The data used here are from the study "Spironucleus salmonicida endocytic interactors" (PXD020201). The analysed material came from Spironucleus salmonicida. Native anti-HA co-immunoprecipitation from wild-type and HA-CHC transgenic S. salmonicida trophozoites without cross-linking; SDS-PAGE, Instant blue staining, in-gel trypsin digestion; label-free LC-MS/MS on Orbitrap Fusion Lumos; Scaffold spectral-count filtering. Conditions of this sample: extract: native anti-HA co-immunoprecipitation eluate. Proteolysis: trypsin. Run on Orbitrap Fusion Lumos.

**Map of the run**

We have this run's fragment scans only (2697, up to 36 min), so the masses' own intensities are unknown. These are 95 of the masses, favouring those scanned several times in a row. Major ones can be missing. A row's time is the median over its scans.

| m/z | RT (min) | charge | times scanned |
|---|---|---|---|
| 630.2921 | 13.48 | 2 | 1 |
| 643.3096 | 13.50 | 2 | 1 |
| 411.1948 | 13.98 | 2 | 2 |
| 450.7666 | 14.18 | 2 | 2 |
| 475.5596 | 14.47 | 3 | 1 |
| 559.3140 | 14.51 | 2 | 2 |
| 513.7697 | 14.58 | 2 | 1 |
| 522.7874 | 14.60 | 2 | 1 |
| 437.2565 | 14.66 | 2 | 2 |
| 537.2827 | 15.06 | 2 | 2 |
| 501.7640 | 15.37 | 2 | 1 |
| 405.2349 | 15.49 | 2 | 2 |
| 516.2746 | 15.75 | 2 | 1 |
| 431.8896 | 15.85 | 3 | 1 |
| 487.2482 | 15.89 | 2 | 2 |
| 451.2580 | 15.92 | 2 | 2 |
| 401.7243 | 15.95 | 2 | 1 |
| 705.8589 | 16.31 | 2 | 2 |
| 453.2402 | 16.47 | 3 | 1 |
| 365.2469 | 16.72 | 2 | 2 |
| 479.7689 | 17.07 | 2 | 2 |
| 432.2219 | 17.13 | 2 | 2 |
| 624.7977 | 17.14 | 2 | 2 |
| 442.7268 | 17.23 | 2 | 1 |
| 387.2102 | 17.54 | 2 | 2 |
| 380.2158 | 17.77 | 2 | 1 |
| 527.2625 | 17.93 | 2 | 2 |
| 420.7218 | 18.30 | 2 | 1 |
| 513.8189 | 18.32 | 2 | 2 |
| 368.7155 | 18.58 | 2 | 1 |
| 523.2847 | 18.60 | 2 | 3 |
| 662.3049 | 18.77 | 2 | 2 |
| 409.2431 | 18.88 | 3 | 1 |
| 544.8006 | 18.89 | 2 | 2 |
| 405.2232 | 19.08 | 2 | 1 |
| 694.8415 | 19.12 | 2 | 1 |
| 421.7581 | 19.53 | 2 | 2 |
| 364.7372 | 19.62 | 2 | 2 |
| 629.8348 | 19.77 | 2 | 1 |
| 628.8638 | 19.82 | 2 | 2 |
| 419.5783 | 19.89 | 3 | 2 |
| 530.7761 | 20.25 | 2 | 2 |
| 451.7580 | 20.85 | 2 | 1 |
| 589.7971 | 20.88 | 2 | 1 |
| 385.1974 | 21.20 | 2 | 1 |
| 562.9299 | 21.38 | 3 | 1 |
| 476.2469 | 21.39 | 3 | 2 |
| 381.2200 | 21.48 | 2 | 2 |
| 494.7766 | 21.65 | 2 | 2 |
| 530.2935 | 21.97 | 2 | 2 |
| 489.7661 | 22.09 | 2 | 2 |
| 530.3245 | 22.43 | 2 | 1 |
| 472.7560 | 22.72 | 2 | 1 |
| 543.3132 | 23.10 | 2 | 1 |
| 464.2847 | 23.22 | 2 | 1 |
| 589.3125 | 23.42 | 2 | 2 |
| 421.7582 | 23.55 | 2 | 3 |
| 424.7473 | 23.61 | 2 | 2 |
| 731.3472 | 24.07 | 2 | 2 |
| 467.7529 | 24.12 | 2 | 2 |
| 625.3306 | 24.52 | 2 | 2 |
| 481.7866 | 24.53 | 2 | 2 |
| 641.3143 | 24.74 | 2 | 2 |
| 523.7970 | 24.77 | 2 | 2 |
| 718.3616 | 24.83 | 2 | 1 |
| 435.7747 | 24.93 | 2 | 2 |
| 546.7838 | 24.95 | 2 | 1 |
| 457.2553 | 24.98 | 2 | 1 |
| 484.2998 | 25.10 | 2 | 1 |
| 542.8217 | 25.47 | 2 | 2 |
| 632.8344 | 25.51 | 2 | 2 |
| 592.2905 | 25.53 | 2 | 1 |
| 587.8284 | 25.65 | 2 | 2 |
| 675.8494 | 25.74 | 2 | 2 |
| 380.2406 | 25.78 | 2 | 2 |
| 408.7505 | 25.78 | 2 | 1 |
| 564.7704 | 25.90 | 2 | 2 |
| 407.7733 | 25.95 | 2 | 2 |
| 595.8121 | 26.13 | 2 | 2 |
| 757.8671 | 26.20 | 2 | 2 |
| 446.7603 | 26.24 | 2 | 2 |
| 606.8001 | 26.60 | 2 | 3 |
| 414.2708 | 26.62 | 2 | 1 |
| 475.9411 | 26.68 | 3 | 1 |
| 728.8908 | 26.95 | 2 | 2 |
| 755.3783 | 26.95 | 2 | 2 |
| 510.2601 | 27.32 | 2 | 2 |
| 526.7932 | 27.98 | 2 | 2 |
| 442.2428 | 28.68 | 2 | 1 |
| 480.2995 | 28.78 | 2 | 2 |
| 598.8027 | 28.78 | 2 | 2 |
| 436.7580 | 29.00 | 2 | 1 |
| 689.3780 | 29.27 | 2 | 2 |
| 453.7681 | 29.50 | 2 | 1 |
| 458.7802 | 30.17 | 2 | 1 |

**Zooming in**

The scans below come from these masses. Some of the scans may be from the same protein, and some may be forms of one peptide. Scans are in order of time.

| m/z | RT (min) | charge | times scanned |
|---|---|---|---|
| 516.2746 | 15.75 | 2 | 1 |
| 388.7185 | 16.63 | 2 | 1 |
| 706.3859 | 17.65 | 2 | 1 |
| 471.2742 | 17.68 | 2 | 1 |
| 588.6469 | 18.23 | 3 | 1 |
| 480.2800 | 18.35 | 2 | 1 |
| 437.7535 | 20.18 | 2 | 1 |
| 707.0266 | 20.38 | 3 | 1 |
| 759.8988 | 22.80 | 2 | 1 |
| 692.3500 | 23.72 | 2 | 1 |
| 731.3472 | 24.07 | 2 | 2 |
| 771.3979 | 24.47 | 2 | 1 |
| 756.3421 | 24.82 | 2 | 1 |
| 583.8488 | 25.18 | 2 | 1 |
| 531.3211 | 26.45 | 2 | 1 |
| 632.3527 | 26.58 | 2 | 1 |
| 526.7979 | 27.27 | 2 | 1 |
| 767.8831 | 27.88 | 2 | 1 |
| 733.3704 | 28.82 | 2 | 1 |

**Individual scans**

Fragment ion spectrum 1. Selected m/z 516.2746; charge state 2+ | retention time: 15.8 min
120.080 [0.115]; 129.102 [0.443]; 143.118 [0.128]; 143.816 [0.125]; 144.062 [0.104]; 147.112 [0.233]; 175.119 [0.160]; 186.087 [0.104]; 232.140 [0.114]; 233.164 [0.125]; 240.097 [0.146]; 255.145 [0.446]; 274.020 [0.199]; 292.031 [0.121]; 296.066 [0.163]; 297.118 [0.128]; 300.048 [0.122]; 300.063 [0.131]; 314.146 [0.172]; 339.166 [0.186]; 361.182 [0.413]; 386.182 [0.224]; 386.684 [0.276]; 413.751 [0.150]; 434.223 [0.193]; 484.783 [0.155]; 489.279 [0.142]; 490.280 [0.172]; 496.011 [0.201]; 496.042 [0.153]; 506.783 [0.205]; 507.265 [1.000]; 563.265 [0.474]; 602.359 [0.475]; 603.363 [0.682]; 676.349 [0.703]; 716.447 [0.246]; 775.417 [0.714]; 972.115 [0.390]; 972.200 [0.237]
Interpretation: QQVLESAEK, probable, 85%
Protein: Uncharacterized protein (SS50377_11153, V6LV75)
Peak identities: [(129.102, "y1-H2O"), (147.112, "y1"), (240.097, "b2-NH3"), (339.166, "b3-NH3"), (434.223, "y4"), (507.265, "parent-H2O++"), (563.265, "y5"), (676.349, "y6"), (775.417, "y7")]
Apparently also in the isolation window: ANQLLKEGR (2+), giving y1 175.119, b2 186.087, y2 232.140, b3 314.146, y3 361.182, y4 489.279, y5 602.359

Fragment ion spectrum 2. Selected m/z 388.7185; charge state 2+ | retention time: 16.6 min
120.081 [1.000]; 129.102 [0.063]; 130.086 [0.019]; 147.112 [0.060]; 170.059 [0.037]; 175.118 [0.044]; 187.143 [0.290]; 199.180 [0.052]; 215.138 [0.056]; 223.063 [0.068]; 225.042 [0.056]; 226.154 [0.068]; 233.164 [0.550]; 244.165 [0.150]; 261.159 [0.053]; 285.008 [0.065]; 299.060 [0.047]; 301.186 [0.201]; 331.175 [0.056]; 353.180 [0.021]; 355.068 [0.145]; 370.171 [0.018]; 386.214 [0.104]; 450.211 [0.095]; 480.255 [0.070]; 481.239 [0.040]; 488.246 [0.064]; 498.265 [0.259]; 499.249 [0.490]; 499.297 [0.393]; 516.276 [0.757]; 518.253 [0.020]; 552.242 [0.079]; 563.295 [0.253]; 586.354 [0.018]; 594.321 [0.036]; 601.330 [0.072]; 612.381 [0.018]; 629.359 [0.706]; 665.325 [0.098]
Interpretation: FLQSGPK, confident, 99%
Protein: DBF4-type domain-containing protein (SS50377_15091, V6LMY4)
Peak identities: [(120.081, "imm. F"), (129.102, "y1-H2O"), (130.086, "y1-NH3"), (147.112, "y1"), (226.154, "y2-H2O"), (233.164, "a2"), (244.165, "y2"), (261.159, "b2"), (301.186, "y3"), (370.171, "QSGP internal"), (498.265, "y5-H2O"), (499.249, "y5-NH3"), (516.276, "y5"), (629.359, "y6")]

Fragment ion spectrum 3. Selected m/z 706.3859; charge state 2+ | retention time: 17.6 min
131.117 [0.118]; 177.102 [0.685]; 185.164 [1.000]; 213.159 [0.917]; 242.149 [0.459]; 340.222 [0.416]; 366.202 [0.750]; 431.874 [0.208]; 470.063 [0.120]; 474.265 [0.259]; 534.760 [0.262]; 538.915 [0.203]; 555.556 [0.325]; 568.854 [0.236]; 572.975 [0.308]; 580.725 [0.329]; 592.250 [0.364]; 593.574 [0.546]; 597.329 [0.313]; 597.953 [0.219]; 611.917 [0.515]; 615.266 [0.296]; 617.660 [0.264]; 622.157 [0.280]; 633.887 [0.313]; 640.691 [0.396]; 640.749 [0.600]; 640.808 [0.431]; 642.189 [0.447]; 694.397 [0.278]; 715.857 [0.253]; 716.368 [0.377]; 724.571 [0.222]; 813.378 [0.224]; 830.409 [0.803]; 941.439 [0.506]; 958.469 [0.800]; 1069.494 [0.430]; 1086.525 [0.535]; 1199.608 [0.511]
Interpretation: LVLQQNNQNNVK, confident, 99%
Protein: DBF4-type domain-containing protein (SS50377_15091, V6LMY4)
Peak identities: [(185.164, "a2"), (213.159, "b2"), (474.265, "y4"), (716.368, "y6"), (813.378, "y7-NH3"), (830.409, "y7"), (941.439, "y8-NH3"), (958.469, "y8"), (1069.494, "y9-NH3"), (1086.525, "y9"), (1199.608, "y10")]

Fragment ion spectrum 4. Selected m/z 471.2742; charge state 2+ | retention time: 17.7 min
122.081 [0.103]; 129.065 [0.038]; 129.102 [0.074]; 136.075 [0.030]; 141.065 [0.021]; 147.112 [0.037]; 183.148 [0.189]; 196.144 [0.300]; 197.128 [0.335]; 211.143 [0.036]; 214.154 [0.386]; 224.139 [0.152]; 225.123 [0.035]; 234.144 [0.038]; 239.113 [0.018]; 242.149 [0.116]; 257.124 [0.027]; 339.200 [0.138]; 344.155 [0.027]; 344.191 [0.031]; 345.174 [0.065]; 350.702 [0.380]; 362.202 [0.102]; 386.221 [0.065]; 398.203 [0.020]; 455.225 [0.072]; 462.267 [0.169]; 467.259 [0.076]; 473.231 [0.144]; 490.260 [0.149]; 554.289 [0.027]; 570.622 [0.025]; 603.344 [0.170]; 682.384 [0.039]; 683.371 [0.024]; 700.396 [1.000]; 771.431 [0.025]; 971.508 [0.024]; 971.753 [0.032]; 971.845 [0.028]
Interpretation: QLPIQQSK, confident, 99%
Protein: Uncharacterized protein (SS50377_11153, V6LV75)
Peak identities: [(129.102, "y1-H2O"), (147.112, "y1"), (183.148, "LP-CO internal"), (211.143, "LP internal"), (214.154, "a2"), (224.139, "b2-H2O"), (225.123, "b2-NH3"), (234.144, "y2"), (242.149, "b2"), (257.124, "QQ internal"), (339.200, "b3"), (344.155, "QQS internal"), (344.191, "y3-H2O"), (345.174, "y3-NH3"), (350.702, "y6++"), (362.202, "y3"), (462.267, "parent-H2O++"), (467.259, "PIQQ internal"), (473.231, "y4-NH3"), (490.260, "y4"), (554.289, "PIQQS internal"), (603.344, "y5"), (682.384, "y6-H2O"), (683.371, "y6-NH3"), (700.396, "y6")]

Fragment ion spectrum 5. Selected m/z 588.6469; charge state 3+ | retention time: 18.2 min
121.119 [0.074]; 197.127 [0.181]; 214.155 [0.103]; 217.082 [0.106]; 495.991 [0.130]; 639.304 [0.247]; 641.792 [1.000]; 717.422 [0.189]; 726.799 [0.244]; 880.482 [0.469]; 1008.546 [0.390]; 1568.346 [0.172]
Interpretation: QLSEAQVQYNQSLKK, possible, 60%
Protein: Uncharacterized protein (SS50377_11153, V6LV75), if the peptide is right
Peak identities: [(214.155, "a2"), (217.082, "SE internal"), (639.304, "b6-H2O"), (717.422, "y6"), (880.482, "y7"), (1008.546, "y8")]

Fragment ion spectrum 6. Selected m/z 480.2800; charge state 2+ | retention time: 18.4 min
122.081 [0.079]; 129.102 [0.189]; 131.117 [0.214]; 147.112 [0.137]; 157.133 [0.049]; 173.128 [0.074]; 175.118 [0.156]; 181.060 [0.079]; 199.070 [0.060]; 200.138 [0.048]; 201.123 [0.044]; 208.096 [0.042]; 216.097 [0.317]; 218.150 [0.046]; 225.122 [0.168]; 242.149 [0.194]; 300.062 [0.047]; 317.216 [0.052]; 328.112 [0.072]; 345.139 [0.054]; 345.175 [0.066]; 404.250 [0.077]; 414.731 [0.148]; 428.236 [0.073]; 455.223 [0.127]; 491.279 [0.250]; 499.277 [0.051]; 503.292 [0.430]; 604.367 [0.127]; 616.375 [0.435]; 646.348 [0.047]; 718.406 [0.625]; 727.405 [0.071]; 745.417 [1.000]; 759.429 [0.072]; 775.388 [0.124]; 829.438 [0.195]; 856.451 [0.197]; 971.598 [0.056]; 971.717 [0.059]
Interpretation: LQNISSAVK, probable, 95%
Protein: DBF4-type domain-containing protein (SS50377_15091, V6LMY4)
Peak identities: [(129.102, "y1-H2O"), (147.112, "y1"), (225.122, "b2-NH3"), (242.149, "b2"), (317.216, "y3"), (345.175, "SSAV internal"), (404.250, "y4"), (414.731, "y8-H2O++"), (491.279, "y5"), (604.367, "y6"), (718.406, "y7"), (829.438, "y8-NH3")]
Apparently also in the isolation window: SQELSQLR (2+), giving y1 175.118, b2 216.097, b3 345.139, y4 503.292, y5 616.375, y6 745.417

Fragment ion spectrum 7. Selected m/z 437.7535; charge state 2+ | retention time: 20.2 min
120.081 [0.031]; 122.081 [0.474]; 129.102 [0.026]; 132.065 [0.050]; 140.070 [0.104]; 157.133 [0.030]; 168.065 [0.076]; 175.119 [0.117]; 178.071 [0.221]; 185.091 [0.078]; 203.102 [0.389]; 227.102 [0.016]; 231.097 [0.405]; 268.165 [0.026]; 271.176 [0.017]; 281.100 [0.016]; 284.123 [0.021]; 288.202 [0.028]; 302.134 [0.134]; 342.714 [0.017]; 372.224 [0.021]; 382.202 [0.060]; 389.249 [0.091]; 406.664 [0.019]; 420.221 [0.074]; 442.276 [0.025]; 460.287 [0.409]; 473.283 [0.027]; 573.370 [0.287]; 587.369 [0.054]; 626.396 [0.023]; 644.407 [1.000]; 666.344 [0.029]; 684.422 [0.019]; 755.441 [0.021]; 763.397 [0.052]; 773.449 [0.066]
Interpretation: TEAIATLR, confident, 99%
Protein: Leucine-rich repeat protein (SS50377_10364, V6LWY7)
Peak identities: [(175.119, "y1"), (203.102, "a2"), (231.097, "b2"), (271.176, "y2-NH3"), (284.123, "b3-H2O"), (288.202, "y2"), (302.134, "b3"), (372.224, "y3-NH3"), (389.249, "y3"), (442.276, "y4-H2O"), (460.287, "y4"), (573.370, "y5"), (626.396, "y6-H2O"), (644.407, "y6"), (755.441, "y7-H2O"), (773.449, "y7")]

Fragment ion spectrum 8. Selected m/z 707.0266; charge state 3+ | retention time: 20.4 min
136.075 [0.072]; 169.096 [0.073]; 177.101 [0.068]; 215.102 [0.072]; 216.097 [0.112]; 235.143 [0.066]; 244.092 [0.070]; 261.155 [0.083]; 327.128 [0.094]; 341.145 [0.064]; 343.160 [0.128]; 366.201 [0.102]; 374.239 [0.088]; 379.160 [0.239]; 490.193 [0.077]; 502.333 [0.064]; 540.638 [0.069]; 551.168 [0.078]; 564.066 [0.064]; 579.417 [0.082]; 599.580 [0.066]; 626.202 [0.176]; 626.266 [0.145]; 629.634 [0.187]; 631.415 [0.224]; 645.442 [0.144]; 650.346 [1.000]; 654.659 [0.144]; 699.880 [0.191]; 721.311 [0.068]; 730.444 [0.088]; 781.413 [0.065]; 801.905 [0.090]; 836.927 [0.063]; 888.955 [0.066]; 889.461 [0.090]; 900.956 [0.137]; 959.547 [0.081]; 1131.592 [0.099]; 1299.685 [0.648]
Interpretation: VDQSQYVPAGDTQVENLKK, confident, 99%
Protein: Leucine-rich repeat protein (SS50377_10364, V6LWY7)
Peak identities: [(136.075, "imm. Y"), (169.096, "PA internal"), (215.102, "b2"), (216.097, "QS internal"), (244.092, "DQ internal"), (341.145, "PAGD internal"), (343.160, "b3"), (379.160, "SQY internal"), (502.333, "y4"), (650.346, "y12++"), (699.880, "y13++"), (721.311, "b6"), (730.444, "y6"), (781.413, "y14++"), (836.927, "y15-NH3++"), (888.955, "y16++"), (889.461, "y16++ 13C"), (959.547, "y8"), (1131.592, "y10"), (1299.685, "y12")]

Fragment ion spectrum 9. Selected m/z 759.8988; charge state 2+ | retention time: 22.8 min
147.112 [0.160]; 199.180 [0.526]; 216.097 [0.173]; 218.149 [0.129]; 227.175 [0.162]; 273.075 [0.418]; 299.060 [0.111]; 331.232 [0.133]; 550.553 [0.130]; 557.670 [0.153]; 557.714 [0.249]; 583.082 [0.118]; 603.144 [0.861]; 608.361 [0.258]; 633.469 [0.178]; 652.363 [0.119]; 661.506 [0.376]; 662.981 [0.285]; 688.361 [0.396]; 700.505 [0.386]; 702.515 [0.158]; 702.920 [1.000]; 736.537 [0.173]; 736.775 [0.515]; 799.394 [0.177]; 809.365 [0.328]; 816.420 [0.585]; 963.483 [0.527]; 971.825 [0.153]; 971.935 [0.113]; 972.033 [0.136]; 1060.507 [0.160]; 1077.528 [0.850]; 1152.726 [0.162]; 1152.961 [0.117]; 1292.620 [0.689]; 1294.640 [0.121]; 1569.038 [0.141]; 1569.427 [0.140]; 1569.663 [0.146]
Interpretation: LLSQNFQDNQIAK, confident, 99%
Protein: Uncharacterized protein (SS50377_11153, V6LV75)
Peak identities: [(147.112, "y1"), (199.180, "a2"), (218.149, "y2"), (227.175, "b2"), (331.232, "y3"), (688.361, "y6"), (799.394, "y7-NH3"), (816.420, "y7"), (963.483, "y8"), (1060.507, "b9"), (1077.528, "y9"), (1292.620, "y11")]

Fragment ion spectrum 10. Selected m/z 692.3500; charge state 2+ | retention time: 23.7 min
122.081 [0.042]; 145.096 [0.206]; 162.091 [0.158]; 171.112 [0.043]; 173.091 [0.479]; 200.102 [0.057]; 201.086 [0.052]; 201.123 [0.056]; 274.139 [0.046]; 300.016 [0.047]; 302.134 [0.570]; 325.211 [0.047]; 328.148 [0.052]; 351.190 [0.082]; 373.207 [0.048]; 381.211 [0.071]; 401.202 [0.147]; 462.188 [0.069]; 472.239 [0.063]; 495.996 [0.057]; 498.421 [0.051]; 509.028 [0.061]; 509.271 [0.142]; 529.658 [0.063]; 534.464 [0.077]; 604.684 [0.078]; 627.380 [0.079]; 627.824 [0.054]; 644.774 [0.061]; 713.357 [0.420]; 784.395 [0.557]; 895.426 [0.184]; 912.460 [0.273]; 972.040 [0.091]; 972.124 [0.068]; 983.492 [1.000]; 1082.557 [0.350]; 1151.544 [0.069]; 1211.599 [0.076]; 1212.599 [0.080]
Interpretation: TAEVAQAGFQSFK, confident, 99%
Protein: Leucine-rich repeat protein (SS50377_10364, V6LWY7)
Peak identities: [(145.096, "a2"), (171.112, "VA internal"), (173.091, "b2"), (200.102, "AQ internal"), (201.086, "AE internal"), (274.139, "a3"), (302.134, "b3"), (373.207, "a4"), (381.211, "y3"), (401.202, "b4"), (472.239, "b5"), (509.271, "y4"), (713.357, "y6"), (784.395, "y7"), (895.426, "y8-NH3"), (912.460, "y8"), (983.492, "y9"), (1082.557, "y10"), (1211.599, "y11"), (1212.599, "y11 13C")]

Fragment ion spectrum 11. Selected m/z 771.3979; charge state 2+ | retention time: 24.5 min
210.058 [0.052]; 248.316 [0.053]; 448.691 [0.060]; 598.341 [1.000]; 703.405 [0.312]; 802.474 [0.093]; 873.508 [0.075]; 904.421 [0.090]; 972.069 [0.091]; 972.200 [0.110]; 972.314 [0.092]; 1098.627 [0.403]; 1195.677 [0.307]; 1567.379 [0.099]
Interpretation: DGSSPPQAVALASSVR, probable, 90%
Protein: KOW domain-containing protein (SS50377_18443, V6LEL1)
Peak identities: [(598.341, "y12++"), (703.405, "y7"), (802.474, "y8"), (873.508, "y9"), (1098.627, "y11"), (1195.677, "y12")]

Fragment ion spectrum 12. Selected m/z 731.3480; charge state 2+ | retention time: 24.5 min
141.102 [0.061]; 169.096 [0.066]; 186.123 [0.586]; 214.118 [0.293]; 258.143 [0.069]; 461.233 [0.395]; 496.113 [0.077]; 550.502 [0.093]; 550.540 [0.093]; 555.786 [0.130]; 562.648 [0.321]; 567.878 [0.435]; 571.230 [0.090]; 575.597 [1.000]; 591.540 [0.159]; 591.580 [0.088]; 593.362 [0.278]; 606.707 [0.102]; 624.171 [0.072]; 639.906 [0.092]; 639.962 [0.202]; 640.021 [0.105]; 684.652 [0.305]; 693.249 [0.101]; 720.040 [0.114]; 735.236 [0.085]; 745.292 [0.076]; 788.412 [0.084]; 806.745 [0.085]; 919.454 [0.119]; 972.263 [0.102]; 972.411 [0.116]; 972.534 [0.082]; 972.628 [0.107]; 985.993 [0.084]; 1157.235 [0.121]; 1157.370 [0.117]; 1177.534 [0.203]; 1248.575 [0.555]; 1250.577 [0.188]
Interpretation: NVAEEMDLVGEQK, probable, 90%
Protein: Leucine-rich repeat protein (SS50377_10364, V6LWY7)
Peak identities: [(186.123, "a2"), (214.118, "b2"), (258.143, "y2-NH3"), (461.233, "y4"), (788.412, "y7"), (919.454, "y8"), (1177.534, "y10"), (1248.575, "y11")]

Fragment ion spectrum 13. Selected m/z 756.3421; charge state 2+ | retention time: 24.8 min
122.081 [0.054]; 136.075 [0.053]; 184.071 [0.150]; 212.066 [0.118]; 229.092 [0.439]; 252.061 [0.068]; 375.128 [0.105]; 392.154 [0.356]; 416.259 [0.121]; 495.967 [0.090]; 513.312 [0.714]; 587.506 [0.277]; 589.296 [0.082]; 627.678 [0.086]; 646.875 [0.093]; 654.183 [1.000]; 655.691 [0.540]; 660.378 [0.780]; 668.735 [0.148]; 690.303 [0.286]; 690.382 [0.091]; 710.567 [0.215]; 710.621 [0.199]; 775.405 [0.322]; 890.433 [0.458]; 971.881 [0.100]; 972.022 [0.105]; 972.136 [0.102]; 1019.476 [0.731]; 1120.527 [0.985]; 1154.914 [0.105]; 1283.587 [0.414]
Interpretation: NNYTEDDFPQIR, confident, 99%
Protein: Leucine-rich repeat protein (SS50377_10364, V6LWY7)
Peak identities: [(136.075, "imm. Y"), (212.066, "b2-NH3"), (229.092, "b2"), (375.128, "b3-NH3"), (392.154, "b3"), (416.259, "y3"), (513.312, "y4"), (660.378, "y5"), (775.405, "y6"), (890.433, "y7"), (1019.476, "y8"), (1120.527, "y9"), (1283.587, "y10")]

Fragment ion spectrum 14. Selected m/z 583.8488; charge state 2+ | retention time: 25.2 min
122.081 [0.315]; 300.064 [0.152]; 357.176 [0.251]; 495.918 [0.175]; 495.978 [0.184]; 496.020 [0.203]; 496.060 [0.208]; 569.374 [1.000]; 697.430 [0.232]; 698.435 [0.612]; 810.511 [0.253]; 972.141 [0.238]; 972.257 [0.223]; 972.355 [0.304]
Interpretation: LDQIQPIIAR, probable, 90%
Protein: KOW domain-containing protein (SS50377_18443, V6LEL1)
Peak identities: [(357.176, "b3"), (569.374, "y5"), (697.430, "y6"), (810.511, "y7")]

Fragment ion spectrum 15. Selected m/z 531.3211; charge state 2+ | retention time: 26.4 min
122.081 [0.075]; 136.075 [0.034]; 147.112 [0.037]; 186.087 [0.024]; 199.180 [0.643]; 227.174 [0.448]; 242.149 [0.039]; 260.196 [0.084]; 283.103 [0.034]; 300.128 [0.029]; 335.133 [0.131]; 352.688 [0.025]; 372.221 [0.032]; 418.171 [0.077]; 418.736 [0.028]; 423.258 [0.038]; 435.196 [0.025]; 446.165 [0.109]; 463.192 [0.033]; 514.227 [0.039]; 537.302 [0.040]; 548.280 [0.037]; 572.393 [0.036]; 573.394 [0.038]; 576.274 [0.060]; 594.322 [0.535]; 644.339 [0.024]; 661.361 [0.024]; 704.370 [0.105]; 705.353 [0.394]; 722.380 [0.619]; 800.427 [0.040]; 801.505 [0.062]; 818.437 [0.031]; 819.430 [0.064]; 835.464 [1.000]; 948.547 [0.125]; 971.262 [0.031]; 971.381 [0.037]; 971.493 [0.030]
Interpretation: LLIQGNYLK, confident, 99%
Protein: DBF4-type domain-containing protein (SS50377_15091, V6LMY4)
Peak identities: [(136.075, "imm. Y"), (147.112, "y1"), (186.087, "QG internal"), (199.180, "a2"), (227.174, "b2"), (242.149, "IQ internal"), (260.196, "y2"), (300.128, "QGN internal"), (335.133, "GNY internal"), (423.258, "y3"), (463.192, "QGNY internal"), (537.302, "y4"), (594.322, "y5"), (705.353, "y6-NH3"), (722.380, "y6"), (818.437, "y7-NH3"), (835.464, "y7"), (948.547, "y8")]

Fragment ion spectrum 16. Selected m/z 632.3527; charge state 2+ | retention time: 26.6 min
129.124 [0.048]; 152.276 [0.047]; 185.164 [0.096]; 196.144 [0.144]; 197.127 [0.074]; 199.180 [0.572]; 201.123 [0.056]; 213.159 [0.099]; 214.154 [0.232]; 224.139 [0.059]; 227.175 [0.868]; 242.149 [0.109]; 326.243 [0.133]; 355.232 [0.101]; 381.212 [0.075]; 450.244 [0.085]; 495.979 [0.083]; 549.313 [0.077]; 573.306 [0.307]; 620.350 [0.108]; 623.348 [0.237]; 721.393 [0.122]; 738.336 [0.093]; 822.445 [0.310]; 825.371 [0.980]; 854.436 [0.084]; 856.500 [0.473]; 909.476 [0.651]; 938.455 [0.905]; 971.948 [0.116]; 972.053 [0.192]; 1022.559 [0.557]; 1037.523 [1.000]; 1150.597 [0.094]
Interpretation: ILVLSNNEFSK, probable, 90%
Protein: Leucine-rich repeat protein (SS50377_10364, V6LWY7)
Peak identities: [(185.164, "LV-CO internal"), (199.180, "a2"), (201.123, "LS internal"), (213.159, "LV internal"), (227.175, "b2"), (326.243, "b3"), (381.212, "y3"), (623.348, "parent-H2O++"), (738.336, "y6"), (825.371, "y7"), (938.455, "y8"), (1037.523, "y9"), (1150.597, "y10")]

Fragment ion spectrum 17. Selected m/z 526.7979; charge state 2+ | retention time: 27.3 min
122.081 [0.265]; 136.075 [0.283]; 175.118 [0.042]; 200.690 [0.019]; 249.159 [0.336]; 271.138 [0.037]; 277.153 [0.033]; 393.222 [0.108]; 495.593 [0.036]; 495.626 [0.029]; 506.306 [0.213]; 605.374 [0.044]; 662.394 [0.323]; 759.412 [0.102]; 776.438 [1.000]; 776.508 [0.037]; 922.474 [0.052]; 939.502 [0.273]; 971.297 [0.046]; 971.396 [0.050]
Interpretation: IYNGVLFAR, confident, 99%
Protein: KOW domain-containing protein (SS50377_18443, V6LEL1)
Peak identities: [(136.075, "imm. Y"), (175.118, "y1"), (249.159, "a2"), (271.138, "NGV internal"), (277.153, "b2"), (393.222, "y3"), (506.306, "y4"), (605.374, "y5"), (662.394, "y6"), (759.412, "y7-NH3"), (776.438, "y7"), (922.474, "y8-NH3"), (939.502, "y8")]

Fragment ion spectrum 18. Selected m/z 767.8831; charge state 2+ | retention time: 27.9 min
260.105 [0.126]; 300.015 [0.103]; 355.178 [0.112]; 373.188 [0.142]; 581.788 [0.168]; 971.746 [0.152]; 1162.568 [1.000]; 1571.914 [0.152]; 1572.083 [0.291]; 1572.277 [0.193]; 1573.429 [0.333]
Interpretation: QMLPENFDQLATK, possible, 60%
Protein: DBF4-type domain-containing protein (SS50377_15091, V6LMY4), if the peptide is right
Peak identities: [(260.105, "b2"), (355.178, "b3-H2O"), (373.188, "b3"), (581.788, "y10++"), (1162.568, "y10")]

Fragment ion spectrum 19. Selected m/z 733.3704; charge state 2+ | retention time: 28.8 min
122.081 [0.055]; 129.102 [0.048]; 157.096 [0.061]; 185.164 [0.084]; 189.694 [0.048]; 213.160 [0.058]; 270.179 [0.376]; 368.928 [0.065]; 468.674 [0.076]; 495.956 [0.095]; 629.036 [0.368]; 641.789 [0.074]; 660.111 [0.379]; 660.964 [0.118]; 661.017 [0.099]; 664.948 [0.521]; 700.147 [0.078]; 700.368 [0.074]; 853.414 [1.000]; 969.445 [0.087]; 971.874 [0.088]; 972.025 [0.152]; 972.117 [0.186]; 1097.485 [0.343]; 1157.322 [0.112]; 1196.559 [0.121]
Interpretation: GVLVEDPGYFVDR, probable, 90%
Protein: KOW domain-containing protein (SS50377_18443, V6LEL1)
Peak identities: [(129.102, "a2"), (157.096, "b2"), (185.164, "VL-CO internal"), (213.160, "VL internal"), (270.179, "b3"), (853.414, "y7"), (1097.485, "y9"), (1196.559, "y10")]

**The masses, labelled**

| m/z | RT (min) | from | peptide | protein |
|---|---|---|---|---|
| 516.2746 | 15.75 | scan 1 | QQVLESAEK | Uncharacterized protein (V6LV75) |
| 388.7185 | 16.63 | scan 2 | FLQSGPK | DBF4-type domain-containing protein (V6LMY4) |
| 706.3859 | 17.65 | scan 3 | LVLQQNNQNNVK | DBF4-type domain-containing protein (V6LMY4) |
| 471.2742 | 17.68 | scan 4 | QLPIQQSK | Uncharacterized protein (V6LV75) |
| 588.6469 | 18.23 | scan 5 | QLSEAQVQYNQSLKK (uncertain) | Uncharacterized protein (V6LV75), if the peptide is right |
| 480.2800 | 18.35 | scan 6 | LQNISSAVK | DBF4-type domain-containing protein (V6LMY4) |
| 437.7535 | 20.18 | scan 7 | TEAIATLR | Leucine-rich repeat protein (V6LWY7) |
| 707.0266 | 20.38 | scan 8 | VDQSQYVPAGDTQVENLKK | Leucine-rich repeat protein (V6LWY7) |
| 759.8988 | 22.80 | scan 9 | LLSQNFQDNQIAK | Uncharacterized protein (V6LV75) |
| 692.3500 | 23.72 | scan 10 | TAEVAQAGFQSFK | Leucine-rich repeat protein (V6LWY7) |
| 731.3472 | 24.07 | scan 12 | NVAEEMDLVGEQK | Leucine-rich repeat protein (V6LWY7) |
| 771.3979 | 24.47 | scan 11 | DGSSPPQAVALASSVR | KOW domain-containing protein (V6LEL1) |
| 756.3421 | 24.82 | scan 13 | NNYTEDDFPQIR | Leucine-rich repeat protein (V6LWY7) |
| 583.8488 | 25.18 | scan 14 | LDQIQPIIAR | KOW domain-containing protein (V6LEL1) |
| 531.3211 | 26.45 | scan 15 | LLIQGNYLK | DBF4-type domain-containing protein (V6LMY4) |
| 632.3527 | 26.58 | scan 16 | ILVLSNNEFSK | Leucine-rich repeat protein (V6LWY7) |
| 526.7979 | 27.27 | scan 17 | IYNGVLFAR | KOW domain-containing protein (V6LEL1) |
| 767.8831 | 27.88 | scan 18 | QMLPENFDQLATK (uncertain) | DBF4-type domain-containing protein (V6LMY4), if the peptide is right |
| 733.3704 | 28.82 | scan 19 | GVLVEDPGYFVDR | KOW domain-containing protein (V6LEL1) |

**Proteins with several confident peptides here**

- Scans 1, 4 and 9: 3 peptides of Uncharacterized protein (SS50377_11153, V6LV75). These scans cover residues 129-141, 368-376 and 379-386 of its 698 residues. Scan 5 may belong here too.
- Scans 2, 3, 6 and 15: 4 peptides of DBF4-type domain-containing protein (SS50377_15091, V6LMY4). These scans cover residues 292-300, 575-586, 922-928 and 1082-1090 of its 1483 residues. Scan 18 may belong here too.
- Scans 7, 8, 10, 12, 13 and 16: 6 peptides of Leucine-rich repeat protein (SS50377_10364, V6LWY7). These scans cover residues 33-44, 174-184, 296-303, 375-387, 429-447 and 490-502 of its 652 residues.
- Scans 11, 14, 17 and 19: 4 peptides of KOW domain-containing protein (SS50377_18443, V6LEL1). These scans cover residues 499-507, 543-552, 559-574 and 618-630 of its 745 residues.